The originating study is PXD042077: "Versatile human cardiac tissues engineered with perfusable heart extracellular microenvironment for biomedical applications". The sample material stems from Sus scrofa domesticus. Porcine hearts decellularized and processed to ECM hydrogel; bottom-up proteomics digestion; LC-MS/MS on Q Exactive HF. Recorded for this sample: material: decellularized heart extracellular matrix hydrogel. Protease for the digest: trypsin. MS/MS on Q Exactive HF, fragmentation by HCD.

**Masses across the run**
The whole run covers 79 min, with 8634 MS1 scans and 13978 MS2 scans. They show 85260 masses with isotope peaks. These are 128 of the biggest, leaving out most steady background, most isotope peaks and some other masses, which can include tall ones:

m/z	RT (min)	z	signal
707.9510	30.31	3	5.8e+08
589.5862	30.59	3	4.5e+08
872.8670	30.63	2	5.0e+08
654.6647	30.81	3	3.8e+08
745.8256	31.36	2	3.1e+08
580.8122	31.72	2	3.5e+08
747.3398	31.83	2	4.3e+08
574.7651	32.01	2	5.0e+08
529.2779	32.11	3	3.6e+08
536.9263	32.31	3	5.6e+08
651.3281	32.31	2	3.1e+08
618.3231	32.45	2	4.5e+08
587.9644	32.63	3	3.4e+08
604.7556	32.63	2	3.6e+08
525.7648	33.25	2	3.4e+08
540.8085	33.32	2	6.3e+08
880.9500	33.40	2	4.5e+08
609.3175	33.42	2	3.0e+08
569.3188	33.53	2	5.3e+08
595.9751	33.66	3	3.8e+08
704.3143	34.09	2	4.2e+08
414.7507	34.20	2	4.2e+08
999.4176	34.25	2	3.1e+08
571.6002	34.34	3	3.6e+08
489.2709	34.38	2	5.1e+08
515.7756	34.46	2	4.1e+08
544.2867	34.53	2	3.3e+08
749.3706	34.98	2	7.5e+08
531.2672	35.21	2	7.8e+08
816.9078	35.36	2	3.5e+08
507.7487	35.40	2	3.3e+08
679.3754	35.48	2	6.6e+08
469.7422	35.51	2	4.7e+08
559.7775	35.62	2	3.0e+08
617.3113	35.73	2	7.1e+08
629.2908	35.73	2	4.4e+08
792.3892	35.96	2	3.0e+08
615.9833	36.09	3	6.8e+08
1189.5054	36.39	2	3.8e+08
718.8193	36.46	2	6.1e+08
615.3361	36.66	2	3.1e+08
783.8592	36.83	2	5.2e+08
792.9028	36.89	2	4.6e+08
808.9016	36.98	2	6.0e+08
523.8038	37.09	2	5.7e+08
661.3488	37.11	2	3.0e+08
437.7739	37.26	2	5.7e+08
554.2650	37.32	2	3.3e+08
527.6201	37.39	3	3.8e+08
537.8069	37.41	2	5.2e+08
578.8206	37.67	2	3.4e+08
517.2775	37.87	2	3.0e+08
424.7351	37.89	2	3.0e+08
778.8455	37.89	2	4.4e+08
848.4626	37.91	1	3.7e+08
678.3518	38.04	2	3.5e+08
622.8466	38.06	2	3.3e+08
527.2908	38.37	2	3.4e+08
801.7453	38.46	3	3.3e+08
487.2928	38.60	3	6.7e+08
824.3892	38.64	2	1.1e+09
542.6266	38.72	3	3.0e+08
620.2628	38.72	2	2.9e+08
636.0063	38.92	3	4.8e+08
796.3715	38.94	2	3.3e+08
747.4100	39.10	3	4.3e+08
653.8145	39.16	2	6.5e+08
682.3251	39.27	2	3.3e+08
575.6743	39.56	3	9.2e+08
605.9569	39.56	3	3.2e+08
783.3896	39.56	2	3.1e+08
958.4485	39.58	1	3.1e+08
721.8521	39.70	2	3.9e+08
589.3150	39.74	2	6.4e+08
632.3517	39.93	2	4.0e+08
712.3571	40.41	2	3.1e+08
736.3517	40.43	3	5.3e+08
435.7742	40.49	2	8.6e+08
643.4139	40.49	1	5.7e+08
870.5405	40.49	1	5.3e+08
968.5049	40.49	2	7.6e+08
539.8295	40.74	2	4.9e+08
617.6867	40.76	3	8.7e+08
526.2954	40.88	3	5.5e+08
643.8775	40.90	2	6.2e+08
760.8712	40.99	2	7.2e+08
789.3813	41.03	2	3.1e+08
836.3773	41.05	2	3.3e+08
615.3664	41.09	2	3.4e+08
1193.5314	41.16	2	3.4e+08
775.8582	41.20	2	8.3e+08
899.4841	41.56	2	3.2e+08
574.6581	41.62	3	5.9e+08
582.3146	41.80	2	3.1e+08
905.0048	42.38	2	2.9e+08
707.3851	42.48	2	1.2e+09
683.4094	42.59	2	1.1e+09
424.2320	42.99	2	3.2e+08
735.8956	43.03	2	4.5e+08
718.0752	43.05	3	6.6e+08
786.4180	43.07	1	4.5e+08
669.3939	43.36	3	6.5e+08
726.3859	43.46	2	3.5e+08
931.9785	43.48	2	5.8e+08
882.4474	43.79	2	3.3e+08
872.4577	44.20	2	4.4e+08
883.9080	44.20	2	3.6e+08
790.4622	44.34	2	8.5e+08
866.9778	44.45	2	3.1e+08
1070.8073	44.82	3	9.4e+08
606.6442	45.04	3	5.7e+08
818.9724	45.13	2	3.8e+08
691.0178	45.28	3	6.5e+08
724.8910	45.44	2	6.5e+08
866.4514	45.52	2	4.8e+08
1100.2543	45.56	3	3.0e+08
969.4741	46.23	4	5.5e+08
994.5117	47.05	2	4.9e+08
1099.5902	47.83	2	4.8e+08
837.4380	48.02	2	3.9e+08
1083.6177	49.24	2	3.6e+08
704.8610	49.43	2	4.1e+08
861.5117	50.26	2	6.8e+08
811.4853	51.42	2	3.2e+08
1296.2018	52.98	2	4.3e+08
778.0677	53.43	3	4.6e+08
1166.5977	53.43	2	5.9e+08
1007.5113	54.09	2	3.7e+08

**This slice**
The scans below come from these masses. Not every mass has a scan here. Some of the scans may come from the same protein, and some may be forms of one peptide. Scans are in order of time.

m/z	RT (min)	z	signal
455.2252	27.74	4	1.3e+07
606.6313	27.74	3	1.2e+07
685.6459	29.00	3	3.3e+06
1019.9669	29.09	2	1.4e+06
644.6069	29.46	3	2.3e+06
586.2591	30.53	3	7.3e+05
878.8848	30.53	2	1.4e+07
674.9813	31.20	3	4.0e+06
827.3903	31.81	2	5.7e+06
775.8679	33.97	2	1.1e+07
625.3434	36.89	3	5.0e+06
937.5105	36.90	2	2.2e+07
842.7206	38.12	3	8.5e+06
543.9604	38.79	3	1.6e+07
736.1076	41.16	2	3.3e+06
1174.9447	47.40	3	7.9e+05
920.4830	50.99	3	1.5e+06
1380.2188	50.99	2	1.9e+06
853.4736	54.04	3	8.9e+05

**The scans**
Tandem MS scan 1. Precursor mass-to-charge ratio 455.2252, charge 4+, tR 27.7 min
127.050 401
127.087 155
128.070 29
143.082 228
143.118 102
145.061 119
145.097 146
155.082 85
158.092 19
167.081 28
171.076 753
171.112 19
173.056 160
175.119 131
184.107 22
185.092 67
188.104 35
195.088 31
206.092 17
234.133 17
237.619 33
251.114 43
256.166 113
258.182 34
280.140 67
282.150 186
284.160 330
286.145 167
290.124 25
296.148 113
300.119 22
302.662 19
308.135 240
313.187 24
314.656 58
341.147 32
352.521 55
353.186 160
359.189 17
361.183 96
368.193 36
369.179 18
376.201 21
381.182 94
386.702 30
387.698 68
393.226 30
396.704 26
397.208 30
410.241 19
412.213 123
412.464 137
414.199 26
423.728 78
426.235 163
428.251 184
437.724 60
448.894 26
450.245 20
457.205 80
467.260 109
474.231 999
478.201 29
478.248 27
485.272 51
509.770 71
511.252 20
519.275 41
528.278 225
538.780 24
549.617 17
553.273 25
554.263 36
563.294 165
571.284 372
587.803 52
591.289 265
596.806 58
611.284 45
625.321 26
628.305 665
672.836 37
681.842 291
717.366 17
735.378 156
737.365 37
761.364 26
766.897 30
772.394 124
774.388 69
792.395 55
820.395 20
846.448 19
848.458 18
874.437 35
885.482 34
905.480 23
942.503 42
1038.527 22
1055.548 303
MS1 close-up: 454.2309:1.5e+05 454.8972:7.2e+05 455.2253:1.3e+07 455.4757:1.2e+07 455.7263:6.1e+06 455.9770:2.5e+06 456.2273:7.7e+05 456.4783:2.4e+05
Peptide: GDP(+15.99)GLP(+15.99)GHP(+15.99)GLKGP(+15.99)P(+15.99)GER
Match confidence: tentative
Runners-up: GDP(+15.99)GLP(+15.99)GH(+15.99)P(+15.99)GLKGPP(+15.99)GER - doubtful
The doubt is over which residue is modified.
Matched peaks under the best match: 145.061 a2 | 158.092 y1-NH3 | 173.056 b2 | 175.119 y1 | 237.619 y4++ | 284.160 int(P(+15.99)GL) | 300.119 int(P(+15.99)GE) | 308.135 int(P(+15.99)GH) | 341.147 int(GP(+15.99)P(+15.99)G) | 352.521 y10+++ | 361.183 y3 | 386.702 y7++ | 397.208 int(P(+15.99)GLP(+15.99)) | 412.213 y16++++ | 412.464 y16++++ isotope | 448.894 b14+++ | 457.205 y4-NH3 | 474.231 y4 | 478.201 int(P(+15.99)GHP(+15.99)G) | 519.275 y10-H2O++ | 528.278 y10++ | 587.803 b12++ | 591.289 int(P(+15.99)GLP(+15.99)GH) | 596.806 y11++ | 625.321 y12++ | 672.836 b14++ | 681.842 y13++ | 766.897 y15++ | 772.394 y7 | 885.482 y8 | 942.503 y9 | 1038.527 y10-NH3 | 1055.548 y10

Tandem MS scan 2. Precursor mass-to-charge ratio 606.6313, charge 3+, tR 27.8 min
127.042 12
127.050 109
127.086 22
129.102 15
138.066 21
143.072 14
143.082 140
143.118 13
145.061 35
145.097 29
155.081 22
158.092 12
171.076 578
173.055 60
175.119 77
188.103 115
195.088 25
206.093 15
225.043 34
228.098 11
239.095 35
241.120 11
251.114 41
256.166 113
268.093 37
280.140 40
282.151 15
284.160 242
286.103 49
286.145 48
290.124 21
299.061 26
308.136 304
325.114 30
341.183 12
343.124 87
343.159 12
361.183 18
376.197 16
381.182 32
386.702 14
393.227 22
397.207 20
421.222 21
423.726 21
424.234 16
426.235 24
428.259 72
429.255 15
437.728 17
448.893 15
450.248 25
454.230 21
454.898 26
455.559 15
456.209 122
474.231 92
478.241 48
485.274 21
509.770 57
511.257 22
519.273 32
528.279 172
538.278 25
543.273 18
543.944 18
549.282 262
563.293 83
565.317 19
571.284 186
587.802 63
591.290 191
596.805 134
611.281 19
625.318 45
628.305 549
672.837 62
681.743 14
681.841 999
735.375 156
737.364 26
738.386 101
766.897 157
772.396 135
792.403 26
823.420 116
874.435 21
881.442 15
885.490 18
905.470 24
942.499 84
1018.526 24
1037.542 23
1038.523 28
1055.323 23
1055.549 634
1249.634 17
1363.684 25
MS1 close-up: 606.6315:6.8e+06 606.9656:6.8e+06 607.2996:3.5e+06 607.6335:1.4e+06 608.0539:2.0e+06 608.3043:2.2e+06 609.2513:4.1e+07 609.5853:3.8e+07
Peptide: no confident match

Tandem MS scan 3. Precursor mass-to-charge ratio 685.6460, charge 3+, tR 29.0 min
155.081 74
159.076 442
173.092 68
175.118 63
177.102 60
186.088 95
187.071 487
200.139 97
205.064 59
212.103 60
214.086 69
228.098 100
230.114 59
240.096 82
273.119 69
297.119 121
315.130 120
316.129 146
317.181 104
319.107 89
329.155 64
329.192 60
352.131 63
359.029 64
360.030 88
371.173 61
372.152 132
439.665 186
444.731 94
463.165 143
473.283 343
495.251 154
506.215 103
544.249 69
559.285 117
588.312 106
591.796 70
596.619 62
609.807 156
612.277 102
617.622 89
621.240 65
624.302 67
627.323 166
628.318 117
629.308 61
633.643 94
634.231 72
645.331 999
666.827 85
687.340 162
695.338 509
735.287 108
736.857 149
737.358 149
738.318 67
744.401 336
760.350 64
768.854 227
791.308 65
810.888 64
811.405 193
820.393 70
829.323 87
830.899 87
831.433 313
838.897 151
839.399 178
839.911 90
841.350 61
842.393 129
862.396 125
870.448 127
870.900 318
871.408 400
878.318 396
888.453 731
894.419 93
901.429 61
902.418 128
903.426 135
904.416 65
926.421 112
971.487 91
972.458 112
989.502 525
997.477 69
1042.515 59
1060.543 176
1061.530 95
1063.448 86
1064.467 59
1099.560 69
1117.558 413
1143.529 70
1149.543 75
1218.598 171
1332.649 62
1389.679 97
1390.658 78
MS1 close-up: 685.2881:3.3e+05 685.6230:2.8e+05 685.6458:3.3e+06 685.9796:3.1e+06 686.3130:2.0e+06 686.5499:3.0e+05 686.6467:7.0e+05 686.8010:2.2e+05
Peptide: GEQGFM(+15.99)GNTGATGSVGDRGP(+15.99)K
Match confidence: leaning
Matched peaks: 155.081 int(AT-H2O) | 159.076 a2 | 173.092 int(AT) | 186.088 int(QG) | 187.071 b2 | 205.064 int(M(+15.99)G) | 212.103 int(TGA-H2O) | 230.114 int(TGA) | 273.119 int(GNT) | 297.119 b3-H2O | 315.130 b3 | 317.181 y3 | 319.107 int(M(+15.99)GN) | 329.155 int(GDR) | 352.131 int(GFM(+15.99)) | 372.152 b4 | 444.731 y9++ | 473.283 y4 | 495.251 y10++ | 559.285 y12++ | 588.312 y5 | 609.807 y13++ | 627.323 y6-H2O | 645.331 y6 | 666.827 y14++ | 695.338 y15++ | 736.857 y16-CH4SO++ | 737.358 y16-CH4SO++ isotope | 744.401 y7 | 760.350 y16-NH3++ | 768.854 y16++ | 831.433 y8 | 842.393 y17++ | 862.396 y18-NH3++ | 870.448 y9-H2O | 870.900 y18++ | 871.408 y18++ isotope | 888.453 y9 | 926.421 y19-NH3++ | 971.487 y10-H2O | 989.502 y10 | 1042.515 y11-H2O | 1060.543 y11 | 1099.560 y12-H2O | 1117.558 y12 | 1218.598 y13 | 1332.649 y14 | 1389.679 y15

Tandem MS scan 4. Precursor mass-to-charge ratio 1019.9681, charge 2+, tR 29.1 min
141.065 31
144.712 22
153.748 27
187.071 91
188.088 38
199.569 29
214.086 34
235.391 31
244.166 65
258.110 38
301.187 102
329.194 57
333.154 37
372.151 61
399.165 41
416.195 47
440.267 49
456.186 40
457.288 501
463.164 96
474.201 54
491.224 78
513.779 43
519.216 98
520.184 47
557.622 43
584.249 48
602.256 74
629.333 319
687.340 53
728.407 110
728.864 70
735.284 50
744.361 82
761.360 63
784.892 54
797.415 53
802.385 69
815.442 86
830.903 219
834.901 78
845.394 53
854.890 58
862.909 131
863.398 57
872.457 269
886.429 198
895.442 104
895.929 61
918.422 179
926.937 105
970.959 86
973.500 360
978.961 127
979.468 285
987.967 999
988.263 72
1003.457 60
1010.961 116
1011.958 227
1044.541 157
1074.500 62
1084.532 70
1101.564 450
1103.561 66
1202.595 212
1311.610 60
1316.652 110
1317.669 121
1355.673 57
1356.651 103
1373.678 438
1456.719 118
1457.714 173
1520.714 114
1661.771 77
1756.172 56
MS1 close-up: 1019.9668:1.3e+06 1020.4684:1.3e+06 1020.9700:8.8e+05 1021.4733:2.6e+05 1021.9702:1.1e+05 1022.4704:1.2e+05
Peptide: GEQGFM(+15.99)GNTGATGSVGDRGPK
Match confidence: confident
Matched peaks: 187.071 b2 | 244.166 y2 | 258.110 int(EQ) | 301.187 y3 | 333.154 int(QGF) | 372.151 b4 | 440.267 y4-NH3 | 457.288 y4 | 491.224 a5 | 519.216 b5 | 602.256 b6-CH4SO | 629.333 y6 | 687.340 y15++ | 728.407 y7 | 815.442 y8 | 830.903 y18-CH4SO++ | 862.909 y18++ | 872.457 y9 | 918.422 y19-NH3++ | 926.937 y19++ | 973.500 y10 | 987.967 parent-CH4SO++ | 1010.961 parent-H2O++ | 1044.541 y11 | 1084.532 y12-NH3 | 1101.564 y12 | 1316.652 y14 | 1355.673 y15-H2O | 1356.651 y15-NH3 | 1373.678 y15 | 1456.719 y16-CH4SO | 1457.714 y16-CH4SO isotope | 1520.714 y16

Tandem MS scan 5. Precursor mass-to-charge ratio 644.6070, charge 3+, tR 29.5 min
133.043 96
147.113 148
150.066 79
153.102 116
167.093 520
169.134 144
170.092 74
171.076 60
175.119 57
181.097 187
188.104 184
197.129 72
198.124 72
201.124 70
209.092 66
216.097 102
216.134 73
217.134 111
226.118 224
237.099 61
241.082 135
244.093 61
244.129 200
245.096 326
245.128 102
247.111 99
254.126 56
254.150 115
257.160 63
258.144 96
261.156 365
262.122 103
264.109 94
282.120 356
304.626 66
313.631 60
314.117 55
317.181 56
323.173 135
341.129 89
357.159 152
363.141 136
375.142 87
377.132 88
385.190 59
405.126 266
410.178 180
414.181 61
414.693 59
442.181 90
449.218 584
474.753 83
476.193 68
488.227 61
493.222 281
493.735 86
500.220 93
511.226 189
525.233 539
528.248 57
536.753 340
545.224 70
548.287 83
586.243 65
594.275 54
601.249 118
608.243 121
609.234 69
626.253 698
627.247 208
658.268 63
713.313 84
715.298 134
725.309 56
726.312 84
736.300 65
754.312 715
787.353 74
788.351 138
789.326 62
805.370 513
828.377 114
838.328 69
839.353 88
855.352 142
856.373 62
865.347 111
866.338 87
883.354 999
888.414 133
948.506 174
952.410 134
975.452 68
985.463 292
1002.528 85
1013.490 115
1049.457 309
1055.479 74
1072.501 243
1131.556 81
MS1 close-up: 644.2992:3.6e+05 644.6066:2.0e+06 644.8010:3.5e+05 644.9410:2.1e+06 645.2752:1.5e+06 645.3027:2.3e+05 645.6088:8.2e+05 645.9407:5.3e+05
Peptide: (+57.02)-HSQTDQEPM(+15.99)C(+57.02)PVGMNK
Match confidence: doubtful
Runners-up: H(+57.02)SQTDQEPM(+15.99)C(+57.02)PVGMNK - doubtful
The doubt is over which residue is modified.
Matched peaks under the best match: 133.043 imm. C(cam) | 147.113 y1 | 167.093 a1 | 169.134 int(PV-CO) | 188.104 int(SQ-CO) | 197.129 int(PV) | 216.097 int(SQ) | 244.093 int(DQ) | 244.129 y2-NH3 | 245.096 int(PM(+15.99)) | 247.111 b4-H2O++ | 254.126 a2 | 254.150 int(PVG) | 261.156 y2 | 264.109 b2-H2O | 282.120 b2 | 304.626 b5-H2O++ | 313.631 b5++ | 323.173 y6++ | 357.159 int(C(+57.02)PV) | 385.190 int(PVGM) | 405.126 int(PM(+15.99)C(+57.02)) | 410.178 b3 | 414.181 int(C(+57.02)PVG) | 442.181 b7++ | 449.218 y4 | 511.226 b4 | 525.233 y9++ | 548.287 y5 | 601.249 int(PM(+15.99)C(+57.02)PV) | 608.243 b5-H2O | 626.253 b5 | 658.268 int(PM(+15.99)C(+57.02)PVG) | 726.312 a6 | 736.300 b6-H2O | 754.312 b6 | 788.351 y7-NH3 | 805.370 y7 | 865.347 b7-H2O | 883.354 b7 | 952.410 y8 | 985.463 y9-CH4SO | 1049.457 y9

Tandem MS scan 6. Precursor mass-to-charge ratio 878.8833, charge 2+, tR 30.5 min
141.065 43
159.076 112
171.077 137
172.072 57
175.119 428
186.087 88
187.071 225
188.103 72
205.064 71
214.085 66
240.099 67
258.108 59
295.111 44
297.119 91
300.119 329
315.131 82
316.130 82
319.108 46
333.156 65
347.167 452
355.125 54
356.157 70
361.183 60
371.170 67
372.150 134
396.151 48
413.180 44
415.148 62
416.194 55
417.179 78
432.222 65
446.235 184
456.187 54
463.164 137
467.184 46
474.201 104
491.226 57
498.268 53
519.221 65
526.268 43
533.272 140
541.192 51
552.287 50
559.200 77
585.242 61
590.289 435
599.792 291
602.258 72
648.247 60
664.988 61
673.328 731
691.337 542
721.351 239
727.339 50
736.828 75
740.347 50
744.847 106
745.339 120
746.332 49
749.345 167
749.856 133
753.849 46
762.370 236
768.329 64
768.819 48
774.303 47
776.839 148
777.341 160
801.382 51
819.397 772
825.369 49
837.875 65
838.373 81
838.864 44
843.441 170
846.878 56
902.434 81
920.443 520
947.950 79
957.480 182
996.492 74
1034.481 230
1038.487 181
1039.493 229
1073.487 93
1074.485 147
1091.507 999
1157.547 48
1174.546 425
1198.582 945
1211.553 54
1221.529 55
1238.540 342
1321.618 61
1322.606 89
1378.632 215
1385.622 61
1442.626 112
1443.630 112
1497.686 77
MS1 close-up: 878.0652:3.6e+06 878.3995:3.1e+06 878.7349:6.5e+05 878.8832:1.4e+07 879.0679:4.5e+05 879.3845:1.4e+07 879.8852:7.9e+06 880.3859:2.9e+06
Compared with scan 4, this peptide measures about 282.17 Da lighter. Recurring here: that scan's b2, b4 and b5. Moved by the same mass: that scan's y4 to 175.119 (y1 here), y6 to 347.167 (y3 here), y7 to 446.235 (y4 here), y8 to 533.272 (y5 here), y9 to 590.289 (y6 here).
Peptide: GEQGFM(+15.99)GNTGATGSVGDR
Match confidence: confident
Matched peaks: 159.076 a2 | 172.072 int(GN) | 175.119 y1 | 186.087 int(QG) | 187.071 b2 | 205.064 int(M(+15.99)G) | 240.099 int(EQ-H2O) | 258.108 int(EQ) | 295.111 int(FM(+15.99)) | 297.119 b3-H2O | 315.131 b3 | 319.108 int(M(+15.99)GN) | 333.156 int(QGF) | 347.167 y3 | 355.125 b4-NH3 | 372.150 b4 | 446.235 y4 | 491.226 a5 | 519.221 b5 | 533.272 y5 | 590.289 y6 | 602.258 b6-CH4SO | 648.247 b6-H2O | 673.328 y7-H2O | 691.337 y7 | 745.339 y8-NH3 | 762.370 y8 | 776.839 y16-H2O++ | 777.341 y16-NH3++ | 801.382 y9-H2O | 819.397 y9 | 846.878 parent-CH4SO++ | 902.434 y10-H2O | 920.443 y10 | 1034.481 y11 | 1073.487 y12-H2O | 1074.485 y12-NH3 | 1091.507 y12 | 1174.546 y13-CH4SO | 1221.529 y13-NH3 | 1238.540 y13 | 1321.618 y14-CH4SO | 1378.632 y15-CH4SO | 1385.622 y14 | 1442.626 y15 | 1443.630 y15 isotope

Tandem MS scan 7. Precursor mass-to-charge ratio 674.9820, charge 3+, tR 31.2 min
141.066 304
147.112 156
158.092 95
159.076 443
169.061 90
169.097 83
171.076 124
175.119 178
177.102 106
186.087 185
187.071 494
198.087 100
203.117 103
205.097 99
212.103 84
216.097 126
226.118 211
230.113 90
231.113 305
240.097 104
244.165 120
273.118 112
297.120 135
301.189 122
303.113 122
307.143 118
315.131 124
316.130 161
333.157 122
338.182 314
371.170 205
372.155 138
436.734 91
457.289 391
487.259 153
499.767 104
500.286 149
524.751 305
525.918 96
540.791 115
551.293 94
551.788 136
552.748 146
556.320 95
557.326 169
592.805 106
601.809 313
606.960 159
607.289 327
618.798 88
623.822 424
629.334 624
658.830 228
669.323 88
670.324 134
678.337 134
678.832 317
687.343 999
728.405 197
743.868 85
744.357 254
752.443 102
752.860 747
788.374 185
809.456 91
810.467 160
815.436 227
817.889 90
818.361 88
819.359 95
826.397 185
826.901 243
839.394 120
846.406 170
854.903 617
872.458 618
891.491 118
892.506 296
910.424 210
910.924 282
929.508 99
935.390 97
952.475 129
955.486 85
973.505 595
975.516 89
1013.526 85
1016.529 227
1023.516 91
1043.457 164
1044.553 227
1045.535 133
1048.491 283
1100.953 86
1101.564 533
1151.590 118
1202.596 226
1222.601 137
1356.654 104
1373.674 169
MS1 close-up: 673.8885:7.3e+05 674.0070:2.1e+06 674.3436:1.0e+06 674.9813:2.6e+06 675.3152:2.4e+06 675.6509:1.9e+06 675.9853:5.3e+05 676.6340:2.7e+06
Relative to scan 4, this peptide measures about 16.00 Da lighter. Recurring here: that scan's y7, y8, y9, y10, y11, y12, y15 and y15++. Moved by the same mass, divided by the ion's charge: that scan's y18++ to 854.903.
Peptide: GEQGFMGNTGATGSVGDRGPK
Match confidence: confident
Matched peaks: 147.112 y1 | 158.092 int(QG-CO) | 159.076 a2 | 169.061 b2-H2O | 177.102 int(GF-CO) | 186.087 int(QG) | 187.071 b2 | 198.087 int(NT-H2O) | 205.097 int(GF) | 212.103 int(TGA-H2O) | 216.097 int(NT) | 230.113 int(TGA) | 244.165 y2 | 273.118 int(GNT) | 297.120 b3-H2O | 301.189 y3 | 303.113 int(MGN) | 315.131 b3 | 333.157 int(QGF) | 372.155 b4 | 436.734 y9++ | 457.289 y4 | 487.259 y10++ | 551.293 y12++ | 592.805 y13-H2O++ | 601.809 y13++ | 629.334 y6 | 658.830 y14++ | 678.337 y15-H2O++ | 678.832 y15-NH3++ | 687.343 y15++ | 728.405 y7 | 743.868 y16-H2O++ | 744.357 y16-NH3++ | 752.860 y16++ | 815.436 y8 | 817.889 y17-NH3++ | 826.397 y17++ | 826.901 y17++ isotope | 846.406 y18-NH3++ | 854.903 y18++ | 872.458 y9 | 910.424 y19-NH3++ | 910.924 y19-NH3++ isotope | 955.486 y10-H2O | 973.505 y10 | 1044.553 y11 | 1101.564 y12 | 1202.596 y13 | 1356.654 y15-NH3 | 1373.674 y15

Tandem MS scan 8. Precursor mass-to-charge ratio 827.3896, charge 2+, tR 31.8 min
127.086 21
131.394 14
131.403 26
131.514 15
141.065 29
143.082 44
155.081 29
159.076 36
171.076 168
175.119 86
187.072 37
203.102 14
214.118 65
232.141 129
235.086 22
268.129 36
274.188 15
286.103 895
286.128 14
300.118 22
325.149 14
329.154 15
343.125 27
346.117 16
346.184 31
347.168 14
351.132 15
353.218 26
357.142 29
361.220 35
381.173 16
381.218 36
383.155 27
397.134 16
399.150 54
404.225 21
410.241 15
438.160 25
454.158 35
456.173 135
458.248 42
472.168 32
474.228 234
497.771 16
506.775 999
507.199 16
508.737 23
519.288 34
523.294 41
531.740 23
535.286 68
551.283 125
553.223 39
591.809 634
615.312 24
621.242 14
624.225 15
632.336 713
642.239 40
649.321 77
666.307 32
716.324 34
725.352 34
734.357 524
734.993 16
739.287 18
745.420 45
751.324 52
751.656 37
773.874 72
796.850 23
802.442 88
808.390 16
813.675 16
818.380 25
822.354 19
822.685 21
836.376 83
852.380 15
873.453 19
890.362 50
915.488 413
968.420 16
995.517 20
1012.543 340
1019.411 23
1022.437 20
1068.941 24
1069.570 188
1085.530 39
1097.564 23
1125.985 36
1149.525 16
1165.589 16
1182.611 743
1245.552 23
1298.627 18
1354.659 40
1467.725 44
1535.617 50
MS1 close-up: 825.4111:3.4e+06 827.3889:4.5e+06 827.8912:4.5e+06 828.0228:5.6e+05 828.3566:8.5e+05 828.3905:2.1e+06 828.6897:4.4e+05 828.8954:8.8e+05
Peptide: GEP(+15.99)GDP(+15.99)GPP(+15.99)GLP(+15.99)GTSVR
Match confidence: fairly confident
Matched peaks: 127.086 int(GP-CO) | 143.082 int(P(+15.99)G-CO) | 155.081 int(GP) | 159.076 a2 | 171.076 int(P(+15.99)G) | 175.119 y1 | 187.072 b2 | 268.129 int(P(+15.99)GP) | 274.188 y2 | 286.103 int(P(+15.99)GD) | 300.118 b3 | 325.149 int(GPP(+15.99)G) | 343.125 int(GDP(+15.99)G) | 357.142 b4 | 361.220 y3 | 383.155 int(DP(+15.99)GP) | 399.150 int(P(+15.99)GDP(+15.99)) | 454.158 b5-H2O | 456.173 int(P(+15.99)GDP(+15.99)G) | 458.248 y9++ | 472.168 b5 | 497.771 y10-H2O++ | 506.775 y10++ | 519.288 y5 | 535.286 y11++ | 551.283 int(P(+15.99)GPP(+15.99)GL) | 553.223 int(P(+15.99)GDP(+15.99)GP) | 591.809 y12++ | 615.312 y6-NH3 | 624.225 b7-H2O | 632.336 y6 | 642.239 b7 | 649.321 y13++ | 725.352 y15-H2O++ | 734.357 y15++ | 739.287 b8 | 745.420 y7 | 802.442 y8 | 818.380 parent-H2O++ | 915.488 y9 | 995.517 y10-NH3 | 1012.543 y10 | 1022.437 b11 | 1069.570 y11 | 1165.589 y12-NH3 | 1182.611 y12 | 1354.659 y14

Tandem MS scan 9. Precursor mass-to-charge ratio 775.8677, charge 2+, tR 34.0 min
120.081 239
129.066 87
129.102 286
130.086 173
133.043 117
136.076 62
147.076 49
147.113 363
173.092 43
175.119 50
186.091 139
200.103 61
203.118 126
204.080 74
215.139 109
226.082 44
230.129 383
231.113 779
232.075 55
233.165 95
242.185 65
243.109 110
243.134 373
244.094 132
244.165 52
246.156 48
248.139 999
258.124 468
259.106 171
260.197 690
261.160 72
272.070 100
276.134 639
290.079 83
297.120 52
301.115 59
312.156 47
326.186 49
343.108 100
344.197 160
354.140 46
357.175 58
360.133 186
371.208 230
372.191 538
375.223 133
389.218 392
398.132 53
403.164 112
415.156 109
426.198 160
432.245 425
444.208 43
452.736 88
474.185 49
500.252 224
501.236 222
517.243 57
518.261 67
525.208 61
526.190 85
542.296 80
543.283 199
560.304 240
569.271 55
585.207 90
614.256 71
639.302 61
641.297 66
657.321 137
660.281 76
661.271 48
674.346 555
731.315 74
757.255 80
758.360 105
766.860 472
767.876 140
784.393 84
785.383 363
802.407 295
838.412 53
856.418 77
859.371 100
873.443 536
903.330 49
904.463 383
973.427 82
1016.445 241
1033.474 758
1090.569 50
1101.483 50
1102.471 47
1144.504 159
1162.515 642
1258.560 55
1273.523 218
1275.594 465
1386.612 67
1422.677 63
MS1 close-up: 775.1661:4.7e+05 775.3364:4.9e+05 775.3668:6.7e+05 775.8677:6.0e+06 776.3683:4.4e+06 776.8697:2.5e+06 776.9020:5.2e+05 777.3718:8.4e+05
Peptide: QFLEC(+57.02)AQNQGDLK
Match confidence: confident
Matched peaks: 120.081 imm. F | 129.102 y1-H2O | 130.086 y1-NH3 | 133.043 imm. C(cam) | 147.113 y1 | 200.103 int(AQ) | 204.080 int(C(+57.02)A-CO) | 215.139 int(LE-CO) | 232.075 int(C(+57.02)A) | 233.165 int(FL-CO) | 242.185 y2-H2O | 243.109 int(QN) | 243.134 int(LE) | 248.139 a2 | 258.124 b2-H2O | 259.106 b2-NH3 | 260.197 y2 | 261.160 int(FL) | 272.070 int(EC(+57.02)-H2O) | 276.134 b2 | 290.079 int(EC(+57.02)) | 301.115 int(QGD) | 360.133 int(C(+57.02)AQ) | 371.208 b3-H2O | 372.191 b3-NH3 | 375.223 y3 | 389.218 b3 | 403.164 int(LEC(+57.02)) | 415.156 int(NQGD) | 432.245 y4 | 500.252 b4-H2O | 501.236 b4-NH3 | 517.243 y9++ | 518.261 b4 | 542.296 y5-H2O | 543.283 y5-NH3 | 560.304 y5 | 657.321 y6-NH3 | 660.281 b5-H2O | 661.271 b5-NH3 | 674.346 y6 | 731.315 b6-H2O | 766.860 parent-H2O++ | 784.393 y7-H2O | 785.383 y7-NH3 | 802.407 y7 | 856.418 y8-NH3 | 859.371 b7-H2O | 873.443 y8 | 973.427 b8-H2O | 1016.445 y9-NH3 | 1033.474 y9 | 1101.483 b9-H2O | 1102.471 b9-NH3 | 1144.504 y10-H2O | 1162.515 y10 | 1273.523 b11-H2O | 1275.594 y11 | 1386.612 b12-H2O | 1422.677 y12

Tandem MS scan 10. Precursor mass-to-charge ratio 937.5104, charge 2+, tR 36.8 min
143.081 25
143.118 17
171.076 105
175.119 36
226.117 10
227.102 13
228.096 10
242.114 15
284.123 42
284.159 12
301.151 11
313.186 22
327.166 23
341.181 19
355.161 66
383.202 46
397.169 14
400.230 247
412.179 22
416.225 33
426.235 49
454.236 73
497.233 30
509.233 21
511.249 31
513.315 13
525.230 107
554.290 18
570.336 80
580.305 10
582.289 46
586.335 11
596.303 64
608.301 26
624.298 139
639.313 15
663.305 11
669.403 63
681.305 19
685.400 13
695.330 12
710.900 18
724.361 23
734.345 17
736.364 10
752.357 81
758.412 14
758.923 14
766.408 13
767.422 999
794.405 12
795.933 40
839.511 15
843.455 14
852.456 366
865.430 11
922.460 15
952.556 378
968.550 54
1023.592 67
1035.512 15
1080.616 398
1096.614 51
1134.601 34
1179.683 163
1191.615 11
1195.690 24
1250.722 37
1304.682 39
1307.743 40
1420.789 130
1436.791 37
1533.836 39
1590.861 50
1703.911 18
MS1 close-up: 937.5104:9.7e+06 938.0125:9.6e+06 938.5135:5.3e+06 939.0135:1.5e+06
Peptide: GLP(+15.99)GP(+15.99)P(+15.99)GAVGAP(+15.99)GIVGIPQR
Match confidence: fairly confident
Matched peaks: 143.081 int(P(+15.99)G-CO) | 143.118 a2 | 171.076 int(P(+15.99)G) | 175.119 y1 | 226.117 int(PQ) | 227.102 int(P(+15.99)P(+15.99)) | 242.114 int(P(+15.99)GA) | 284.123 int(P(+15.99)GP(+15.99)) | 284.159 b3 | 313.186 a4 | 341.181 b4 | 355.161 int(P(+15.99)P(+15.99)GA) | 383.202 y3-NH3 | 397.169 int(P(+15.99)GP(+15.99)P(+15.99)) | 400.230 y3 | 511.249 int(P(+15.99)P(+15.99)GAVG) | 513.315 y4 | 525.230 int(P(+15.99)GP(+15.99)P(+15.99)GA) | 570.336 y5 | 596.303 a7 | 624.298 b7 | 669.403 y6 | 695.330 b8 | 710.900 y15++ | 766.408 a9 | 767.422 y16++ | 794.405 b9 | 795.933 y17++ | 839.511 y8 | 852.456 y18++ | 922.460 b11 | 952.556 y9 | 1023.592 y10 | 1035.512 b12 | 1080.616 y11 | 1179.683 y12 | 1250.722 y13 | 1304.682 b15 | 1307.743 y14 | 1420.789 y15 | 1533.836 y16 | 1590.861 y17 | 1703.911 y18

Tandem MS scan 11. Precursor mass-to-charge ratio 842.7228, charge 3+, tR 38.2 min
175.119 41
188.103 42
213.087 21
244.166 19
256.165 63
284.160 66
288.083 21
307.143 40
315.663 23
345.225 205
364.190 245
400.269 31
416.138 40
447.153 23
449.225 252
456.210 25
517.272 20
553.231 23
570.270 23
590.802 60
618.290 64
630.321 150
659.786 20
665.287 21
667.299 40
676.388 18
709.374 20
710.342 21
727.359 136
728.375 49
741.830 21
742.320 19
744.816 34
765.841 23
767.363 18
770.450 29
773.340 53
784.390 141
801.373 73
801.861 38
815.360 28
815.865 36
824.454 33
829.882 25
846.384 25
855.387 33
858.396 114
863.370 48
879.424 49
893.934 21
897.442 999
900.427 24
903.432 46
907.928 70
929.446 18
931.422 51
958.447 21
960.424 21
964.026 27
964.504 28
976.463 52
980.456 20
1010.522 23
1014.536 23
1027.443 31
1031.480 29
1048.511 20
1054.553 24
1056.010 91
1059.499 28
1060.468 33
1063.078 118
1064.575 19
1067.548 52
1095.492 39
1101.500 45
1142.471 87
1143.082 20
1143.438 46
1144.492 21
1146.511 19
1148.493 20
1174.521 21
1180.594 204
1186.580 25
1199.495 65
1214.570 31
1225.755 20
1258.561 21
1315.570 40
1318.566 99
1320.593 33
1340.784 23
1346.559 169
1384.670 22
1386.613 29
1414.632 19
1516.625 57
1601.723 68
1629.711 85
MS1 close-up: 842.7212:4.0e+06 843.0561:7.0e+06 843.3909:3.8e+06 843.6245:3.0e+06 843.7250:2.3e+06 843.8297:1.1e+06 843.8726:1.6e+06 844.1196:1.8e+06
Peptide: GDDGAP(+15.99)GRDGLDGFP(+15.99)GLP(+15.99)GPP(+15.99)GDGIR
Match confidence: leaning
Matched peaks: 175.119 y1 | 284.160 int(P(+15.99)GL) | 288.083 b3 | 315.663 y6++ | 345.225 y3 | 364.190 y7++ | 416.138 b5 | 449.225 y9++ | 456.210 int(P(+15.99)GDGI) | 517.272 y5 | 590.802 y12++ | 630.321 y6 | 710.342 y7-NH3 | 767.363 y8-NH3 | 784.390 y8 | 815.360 b17++ | 815.865 b17++ isotope | 863.370 b18-NH3++ | 879.424 y9-H2O | 897.442 y9 | 1010.522 y10 | 1027.443 b11 | 1056.010 y21++ | 1067.548 y11 | 1142.471 b12 | 1180.594 y12 | 1199.495 b13 | 1318.566 a14 | 1346.559 b14 | 1516.625 b16 | 1601.723 a17 | 1629.711 b17

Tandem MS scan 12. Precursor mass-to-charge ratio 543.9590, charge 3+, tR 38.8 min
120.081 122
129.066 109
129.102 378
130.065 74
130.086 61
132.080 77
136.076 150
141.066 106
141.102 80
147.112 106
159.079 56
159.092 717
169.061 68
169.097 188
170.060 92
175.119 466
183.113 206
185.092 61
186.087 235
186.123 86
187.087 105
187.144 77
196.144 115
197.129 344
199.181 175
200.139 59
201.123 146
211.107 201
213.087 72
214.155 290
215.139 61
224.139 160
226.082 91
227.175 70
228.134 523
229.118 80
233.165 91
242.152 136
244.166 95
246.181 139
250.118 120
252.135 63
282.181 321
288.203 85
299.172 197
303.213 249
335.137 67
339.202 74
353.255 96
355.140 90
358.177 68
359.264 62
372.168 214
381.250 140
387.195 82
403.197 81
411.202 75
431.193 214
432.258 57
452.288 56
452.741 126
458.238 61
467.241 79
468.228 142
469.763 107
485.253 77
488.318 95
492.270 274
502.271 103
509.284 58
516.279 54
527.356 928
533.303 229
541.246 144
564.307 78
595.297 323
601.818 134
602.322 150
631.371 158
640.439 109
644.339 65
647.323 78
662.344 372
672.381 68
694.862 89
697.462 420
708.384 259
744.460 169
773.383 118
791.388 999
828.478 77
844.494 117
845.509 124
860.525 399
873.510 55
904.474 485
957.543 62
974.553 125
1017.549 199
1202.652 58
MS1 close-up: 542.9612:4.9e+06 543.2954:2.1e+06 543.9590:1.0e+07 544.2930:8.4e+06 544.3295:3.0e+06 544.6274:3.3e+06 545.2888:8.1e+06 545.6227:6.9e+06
Peptide: QLWGQLIEETEKR
Match confidence: confident
Matched peaks: 159.092 imm. W | 175.119 y1 | 214.155 a2 | 224.139 b2-H2O | 242.152 b2 | 299.172 int(GQL) | 303.213 y2 | 372.168 int(WGQ) | 387.195 y6-H2O++ | 411.202 b3-NH3 | 432.258 y3 | 452.741 y7++ | 467.241 b4-H2O | 468.228 b4-NH3 | 485.253 b4 | 509.284 y8++ | 516.279 y4-NH3 | 533.303 y4 | 564.307 y9-H2O++ | 595.297 b5-H2O | 601.818 y10++ | 602.322 y10++ isotope | 644.339 y5-H2O | 662.344 y5 | 694.862 y11++ | 708.384 b6-H2O | 773.383 y6-H2O | 791.388 y6 | 904.474 y7 | 1017.549 y8 | 1202.652 y10

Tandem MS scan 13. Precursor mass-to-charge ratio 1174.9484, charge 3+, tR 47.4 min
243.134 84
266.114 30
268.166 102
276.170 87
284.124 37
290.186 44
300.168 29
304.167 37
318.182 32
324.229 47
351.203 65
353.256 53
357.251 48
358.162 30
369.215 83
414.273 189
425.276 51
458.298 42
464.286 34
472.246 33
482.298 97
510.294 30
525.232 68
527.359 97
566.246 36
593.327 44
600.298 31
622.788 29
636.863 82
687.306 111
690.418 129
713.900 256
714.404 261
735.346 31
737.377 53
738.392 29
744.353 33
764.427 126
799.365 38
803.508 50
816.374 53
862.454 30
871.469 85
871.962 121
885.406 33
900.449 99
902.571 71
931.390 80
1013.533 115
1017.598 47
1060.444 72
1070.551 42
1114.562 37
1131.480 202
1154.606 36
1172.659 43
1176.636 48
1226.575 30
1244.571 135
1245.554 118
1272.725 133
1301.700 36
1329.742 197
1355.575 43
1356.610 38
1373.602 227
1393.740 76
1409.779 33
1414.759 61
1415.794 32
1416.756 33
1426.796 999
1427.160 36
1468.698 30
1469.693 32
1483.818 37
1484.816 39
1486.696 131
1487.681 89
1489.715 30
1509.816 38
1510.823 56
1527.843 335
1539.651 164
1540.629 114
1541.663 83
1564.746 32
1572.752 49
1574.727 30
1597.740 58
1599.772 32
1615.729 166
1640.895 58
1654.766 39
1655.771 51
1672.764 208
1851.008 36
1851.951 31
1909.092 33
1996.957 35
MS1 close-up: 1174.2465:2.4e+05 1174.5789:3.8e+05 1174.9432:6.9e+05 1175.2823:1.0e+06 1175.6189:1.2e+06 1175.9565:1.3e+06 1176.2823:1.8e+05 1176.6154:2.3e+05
Peptide: KLDDQSEDEALELEGPLITPGPGTDVLYIGPLK
Match confidence: confident
Matched peaks: 243.134 int(LE) | 266.114 int(EGP-H2O) | 268.166 int(GPL) | 284.124 int(EGP) | 324.229 int(PLI) | 357.251 y3 | 369.215 int(ITPG) | 414.273 y4 | 425.276 int(PLIT) | 472.246 b4 | 525.232 int(PGPGTD) | 527.359 y5 | 566.246 b10++ | 600.298 b5 | 622.788 b11++ | 636.863 y12++ | 687.306 b12++ | 690.418 y6 | 713.900 y14++ | 714.404 y14++ isotope | 735.346 b13-NH3++ | 764.427 y15++ | 799.365 b14-H2O++ | 803.508 y7 | 816.374 b7 | 885.406 b16++ | 902.571 y8 | 931.390 b8 | 1017.598 y9 | 1060.444 b9 | 1131.480 b10 | 1226.575 b11-H2O | 1244.571 b11 | 1272.725 y12 | 1329.742 y13 | 1355.575 b12-H2O | 1373.602 b12 | 1409.779 y14-NH3 | 1426.796 y14 | 1468.698 b13-H2O | 1469.693 b13-H2O isotope | 1486.696 b13 | 1489.715 b28-H2O++ | 1509.816 y15-H2O | 1510.823 y15-NH3 | 1527.843 y15 | 1597.740 b14-H2O | 1615.729 b14 | 1654.766 b15-H2O | 1655.771 b15-H2O isotope | 1672.764 b15

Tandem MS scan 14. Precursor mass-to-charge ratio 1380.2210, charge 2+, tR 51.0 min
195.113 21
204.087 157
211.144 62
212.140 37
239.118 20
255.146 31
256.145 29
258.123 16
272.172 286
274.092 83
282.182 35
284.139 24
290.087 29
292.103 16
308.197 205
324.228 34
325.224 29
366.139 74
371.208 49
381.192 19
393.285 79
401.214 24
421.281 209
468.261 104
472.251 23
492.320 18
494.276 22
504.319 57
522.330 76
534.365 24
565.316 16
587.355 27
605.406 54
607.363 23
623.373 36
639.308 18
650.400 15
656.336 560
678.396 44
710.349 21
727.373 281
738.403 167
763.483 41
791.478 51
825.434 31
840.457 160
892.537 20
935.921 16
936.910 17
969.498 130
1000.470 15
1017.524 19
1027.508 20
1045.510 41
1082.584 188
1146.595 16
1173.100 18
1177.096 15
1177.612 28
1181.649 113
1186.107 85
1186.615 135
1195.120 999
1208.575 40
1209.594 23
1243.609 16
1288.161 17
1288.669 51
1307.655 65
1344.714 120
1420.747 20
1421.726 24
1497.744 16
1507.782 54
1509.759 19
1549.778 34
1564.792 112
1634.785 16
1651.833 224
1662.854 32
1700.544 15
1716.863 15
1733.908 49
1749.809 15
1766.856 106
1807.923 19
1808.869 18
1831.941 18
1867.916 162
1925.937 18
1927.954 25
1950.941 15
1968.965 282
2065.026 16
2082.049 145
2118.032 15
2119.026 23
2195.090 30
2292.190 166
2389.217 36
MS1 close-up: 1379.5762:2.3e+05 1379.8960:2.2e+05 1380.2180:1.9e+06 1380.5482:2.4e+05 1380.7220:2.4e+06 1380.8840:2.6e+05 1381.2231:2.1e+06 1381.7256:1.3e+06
Peptide: LAWPPLLTTDSGYYVLELAPSAEPR
Match confidence: confident
Matched peaks: 195.113 int(PP) | 211.144 int(PL) | 255.146 y2-NH3 | 256.145 int(WP-CO) | 258.123 int(AW) | 272.172 y2 | 282.182 int(LAP) | 284.139 int(WP) | 308.197 int(PPL) | 324.228 int(PLL) | 371.208 b3 | 381.192 int(WPP) | 401.214 y3 | 421.281 int(PPLL) | 468.261 b4 | 472.251 y4 | 494.276 int(WPPL) | 522.330 int(PPLLT) | 565.316 b5 | 623.373 int(PPLLTT) | 639.308 y6-NH3 | 650.400 a6 | 656.336 y6 | 678.396 b6 | 710.349 y7-NH3 | 727.373 y7 | 763.483 a7 | 791.478 b7 | 840.457 y8 | 892.537 b8 | 969.498 y9 | 1082.584 y10 | 1146.595 y21++ | 1177.612 b11-H2O | 1181.649 y11 | 1186.107 y22-H2O++ | 1186.615 y22-NH3++ | 1195.120 y22++ | 1288.161 y23++ | 1288.669 y23++ isotope | 1344.714 y12 | 1507.782 y13 | 1564.792 y14 | 1651.833 y15 | 1766.856 y16 | 1867.916 y17 | 1950.941 y18-H2O | 1968.965 y18 | 2065.026 y19-NH3 | 2082.049 y19 | 2292.190 y21 | 2389.217 y22

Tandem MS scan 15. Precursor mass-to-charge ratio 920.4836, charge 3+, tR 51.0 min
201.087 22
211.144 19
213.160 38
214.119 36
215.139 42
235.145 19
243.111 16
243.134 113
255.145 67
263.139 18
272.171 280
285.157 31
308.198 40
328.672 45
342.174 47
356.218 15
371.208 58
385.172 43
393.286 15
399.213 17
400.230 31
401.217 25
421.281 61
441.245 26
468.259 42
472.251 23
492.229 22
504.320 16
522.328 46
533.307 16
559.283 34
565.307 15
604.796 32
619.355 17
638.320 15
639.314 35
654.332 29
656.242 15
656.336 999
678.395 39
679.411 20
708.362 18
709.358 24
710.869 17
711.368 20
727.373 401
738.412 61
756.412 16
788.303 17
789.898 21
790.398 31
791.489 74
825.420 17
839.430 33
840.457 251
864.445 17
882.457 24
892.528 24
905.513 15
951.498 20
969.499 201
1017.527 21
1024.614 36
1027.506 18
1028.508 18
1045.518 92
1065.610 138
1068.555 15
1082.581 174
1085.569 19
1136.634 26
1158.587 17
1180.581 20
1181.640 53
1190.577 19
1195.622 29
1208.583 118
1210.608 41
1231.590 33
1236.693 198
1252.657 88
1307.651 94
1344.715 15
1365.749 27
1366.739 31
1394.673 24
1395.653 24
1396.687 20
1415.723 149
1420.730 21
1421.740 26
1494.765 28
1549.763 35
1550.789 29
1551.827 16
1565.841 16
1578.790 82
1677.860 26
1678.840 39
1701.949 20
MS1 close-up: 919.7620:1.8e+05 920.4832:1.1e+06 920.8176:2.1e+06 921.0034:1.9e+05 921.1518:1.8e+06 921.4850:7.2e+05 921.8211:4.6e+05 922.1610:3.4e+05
The same neutral mass as scan 14, at another charge and at about the same time. Recurring here: scan 14's y4, y6, y7, y8, y9, y10, y11 and y12.
Peptide: LAWPPLLTTDSGYYVLELAPSAEPR
Match confidence: confident
Matched peaks: 201.087 int(AE) | 211.144 int(PL) | 213.160 int(VL) | 215.139 int(LT) | 235.145 int(YV-CO) | 243.134 int(LE) | 255.145 y2-NH3 | 263.139 int(YV) | 272.171 y2 | 308.198 int(PPL) | 328.672 y6++ | 356.218 int(LEL) | 371.208 b3 | 385.172 int(PSAE) | 401.217 y3 | 421.281 int(PPLL) | 468.259 b4 | 472.251 y4 | 522.328 int(PPLLT) | 559.283 y5 | 565.307 b5 | 638.320 y6-H2O | 639.314 y6-NH3 | 656.336 y6 | 678.395 b6 | 709.358 y7-H2O | 727.373 y7 | 791.489 b7 | 840.457 y8 | 892.528 b8 | 951.498 y9-H2O | 969.499 y9 | 1082.581 y10 | 1181.640 y11 | 1195.622 b11 | 1252.657 b12 | 1344.715 y12 | 1415.723 b13 | 1550.789 a14 | 1578.790 b14 | 1677.860 b15

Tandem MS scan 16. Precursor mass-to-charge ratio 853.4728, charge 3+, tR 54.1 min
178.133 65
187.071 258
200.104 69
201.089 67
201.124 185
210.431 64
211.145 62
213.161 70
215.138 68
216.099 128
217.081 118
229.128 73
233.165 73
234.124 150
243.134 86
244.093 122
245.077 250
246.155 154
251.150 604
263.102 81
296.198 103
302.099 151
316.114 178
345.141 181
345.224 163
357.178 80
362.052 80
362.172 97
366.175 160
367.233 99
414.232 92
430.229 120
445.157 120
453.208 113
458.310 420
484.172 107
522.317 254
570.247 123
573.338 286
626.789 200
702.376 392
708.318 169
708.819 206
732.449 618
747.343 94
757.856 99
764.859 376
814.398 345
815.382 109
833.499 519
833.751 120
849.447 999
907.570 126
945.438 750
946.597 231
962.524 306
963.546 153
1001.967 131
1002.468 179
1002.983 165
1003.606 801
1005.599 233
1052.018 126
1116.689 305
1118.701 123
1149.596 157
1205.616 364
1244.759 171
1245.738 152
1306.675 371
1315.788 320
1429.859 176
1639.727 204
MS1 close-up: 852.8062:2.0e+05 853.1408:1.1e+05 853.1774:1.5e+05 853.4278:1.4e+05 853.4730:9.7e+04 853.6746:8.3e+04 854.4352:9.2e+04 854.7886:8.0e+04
Peptide: GEDEAELALSLLAQLGITPLPLHR isolated at M+2
Match confidence: fairly confident
Matched peaks: 187.071 b2 | 302.099 b3 | 316.114 int(DEA) | 445.157 int(EDEA) | 484.172 b5-H2O | 522.317 y4 | 732.449 y6 | 833.499 y7 | 946.597 y8 | 1003.606 y9 | 1116.689 y10 | 1244.759 y11 | 1315.788 y12

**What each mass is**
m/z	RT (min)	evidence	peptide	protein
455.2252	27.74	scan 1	GDP(+15.99)GLP(+15.99)GHP(+15.99)GLKGP(+15.99)P(+15.99)GER (uncertain)	COL4A2, if the peptide is right
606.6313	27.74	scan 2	no label	-
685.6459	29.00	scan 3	GEQGFM(+15.99)GNTGATGSVGDRGP(+15.99)K (uncertain)	COL4A2, if the peptide is right
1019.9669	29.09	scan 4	GEQGFM(+15.99)GNTGATGSVGDRGPK	COL4A2
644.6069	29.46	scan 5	(+57.02)-HSQTDQEPM(+15.99)C(+57.02)PVGMNK (only a guess)	COL4A2, if the peptide is right
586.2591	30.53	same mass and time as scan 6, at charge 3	GEQGFM(+15.99)GNTGATGSVGDR	COL4A2
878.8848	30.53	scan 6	GEQGFM(+15.99)GNTGATGSVGDR	COL4A2
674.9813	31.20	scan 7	GEQGFMGNTGATGSVGDRGPK	COL4A2
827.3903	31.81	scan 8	GEP(+15.99)GDP(+15.99)GPP(+15.99)GLP(+15.99)GTSVR	COL4A2
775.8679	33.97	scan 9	QFLEC(+57.02)AQNQGDLK	CHCHD2
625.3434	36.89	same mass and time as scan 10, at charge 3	GLP(+15.99)GP(+15.99)P(+15.99)GAVGAP(+15.99)GIVGIPQR	COL4A2
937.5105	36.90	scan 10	GLP(+15.99)GP(+15.99)P(+15.99)GAVGAP(+15.99)GIVGIPQR	COL4A2
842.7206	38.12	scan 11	GDDGAP(+15.99)GRDGLDGFP(+15.99)GLP(+15.99)GPP(+15.99)GDGIR (uncertain)	COL4A2, if the peptide is right
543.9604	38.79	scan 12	QLWGQLIEETEKR	Spectrin beta chain (A0A480YNX2)
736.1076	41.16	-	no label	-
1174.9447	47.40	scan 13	KLDDQSEDEALELEGPLITPGPGTDVLYIGPLK	FERMT2
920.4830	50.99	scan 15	LAWPPLLTTDSGYYVLELAPSAEPR	von Willebrand factor A domain containing 1 (A0A4X1WAA7)
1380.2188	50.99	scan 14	LAWPPLLTTDSGYYVLELAPSAEPR	von Willebrand factor A domain containing 1 (A0A4X1WAA7)
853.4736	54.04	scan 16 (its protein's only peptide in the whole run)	GEDEAELALSLLAQLGITPLPLHR isolated at M+2	Microtubule-associated protein 1S (A0A8D1NQA4) (rests on one peptide)

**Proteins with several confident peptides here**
- Scans 4, 6, 7, 8 and 10: 4 peptides of Collagen type IV alpha 2 chain (COL4A2, A0A8D1VPA3). These scans cover residues 531-547, 1503-1523 and 1530-1549 of its 1865 residues. Scans 1, 3, 5 and 11 may belong here too.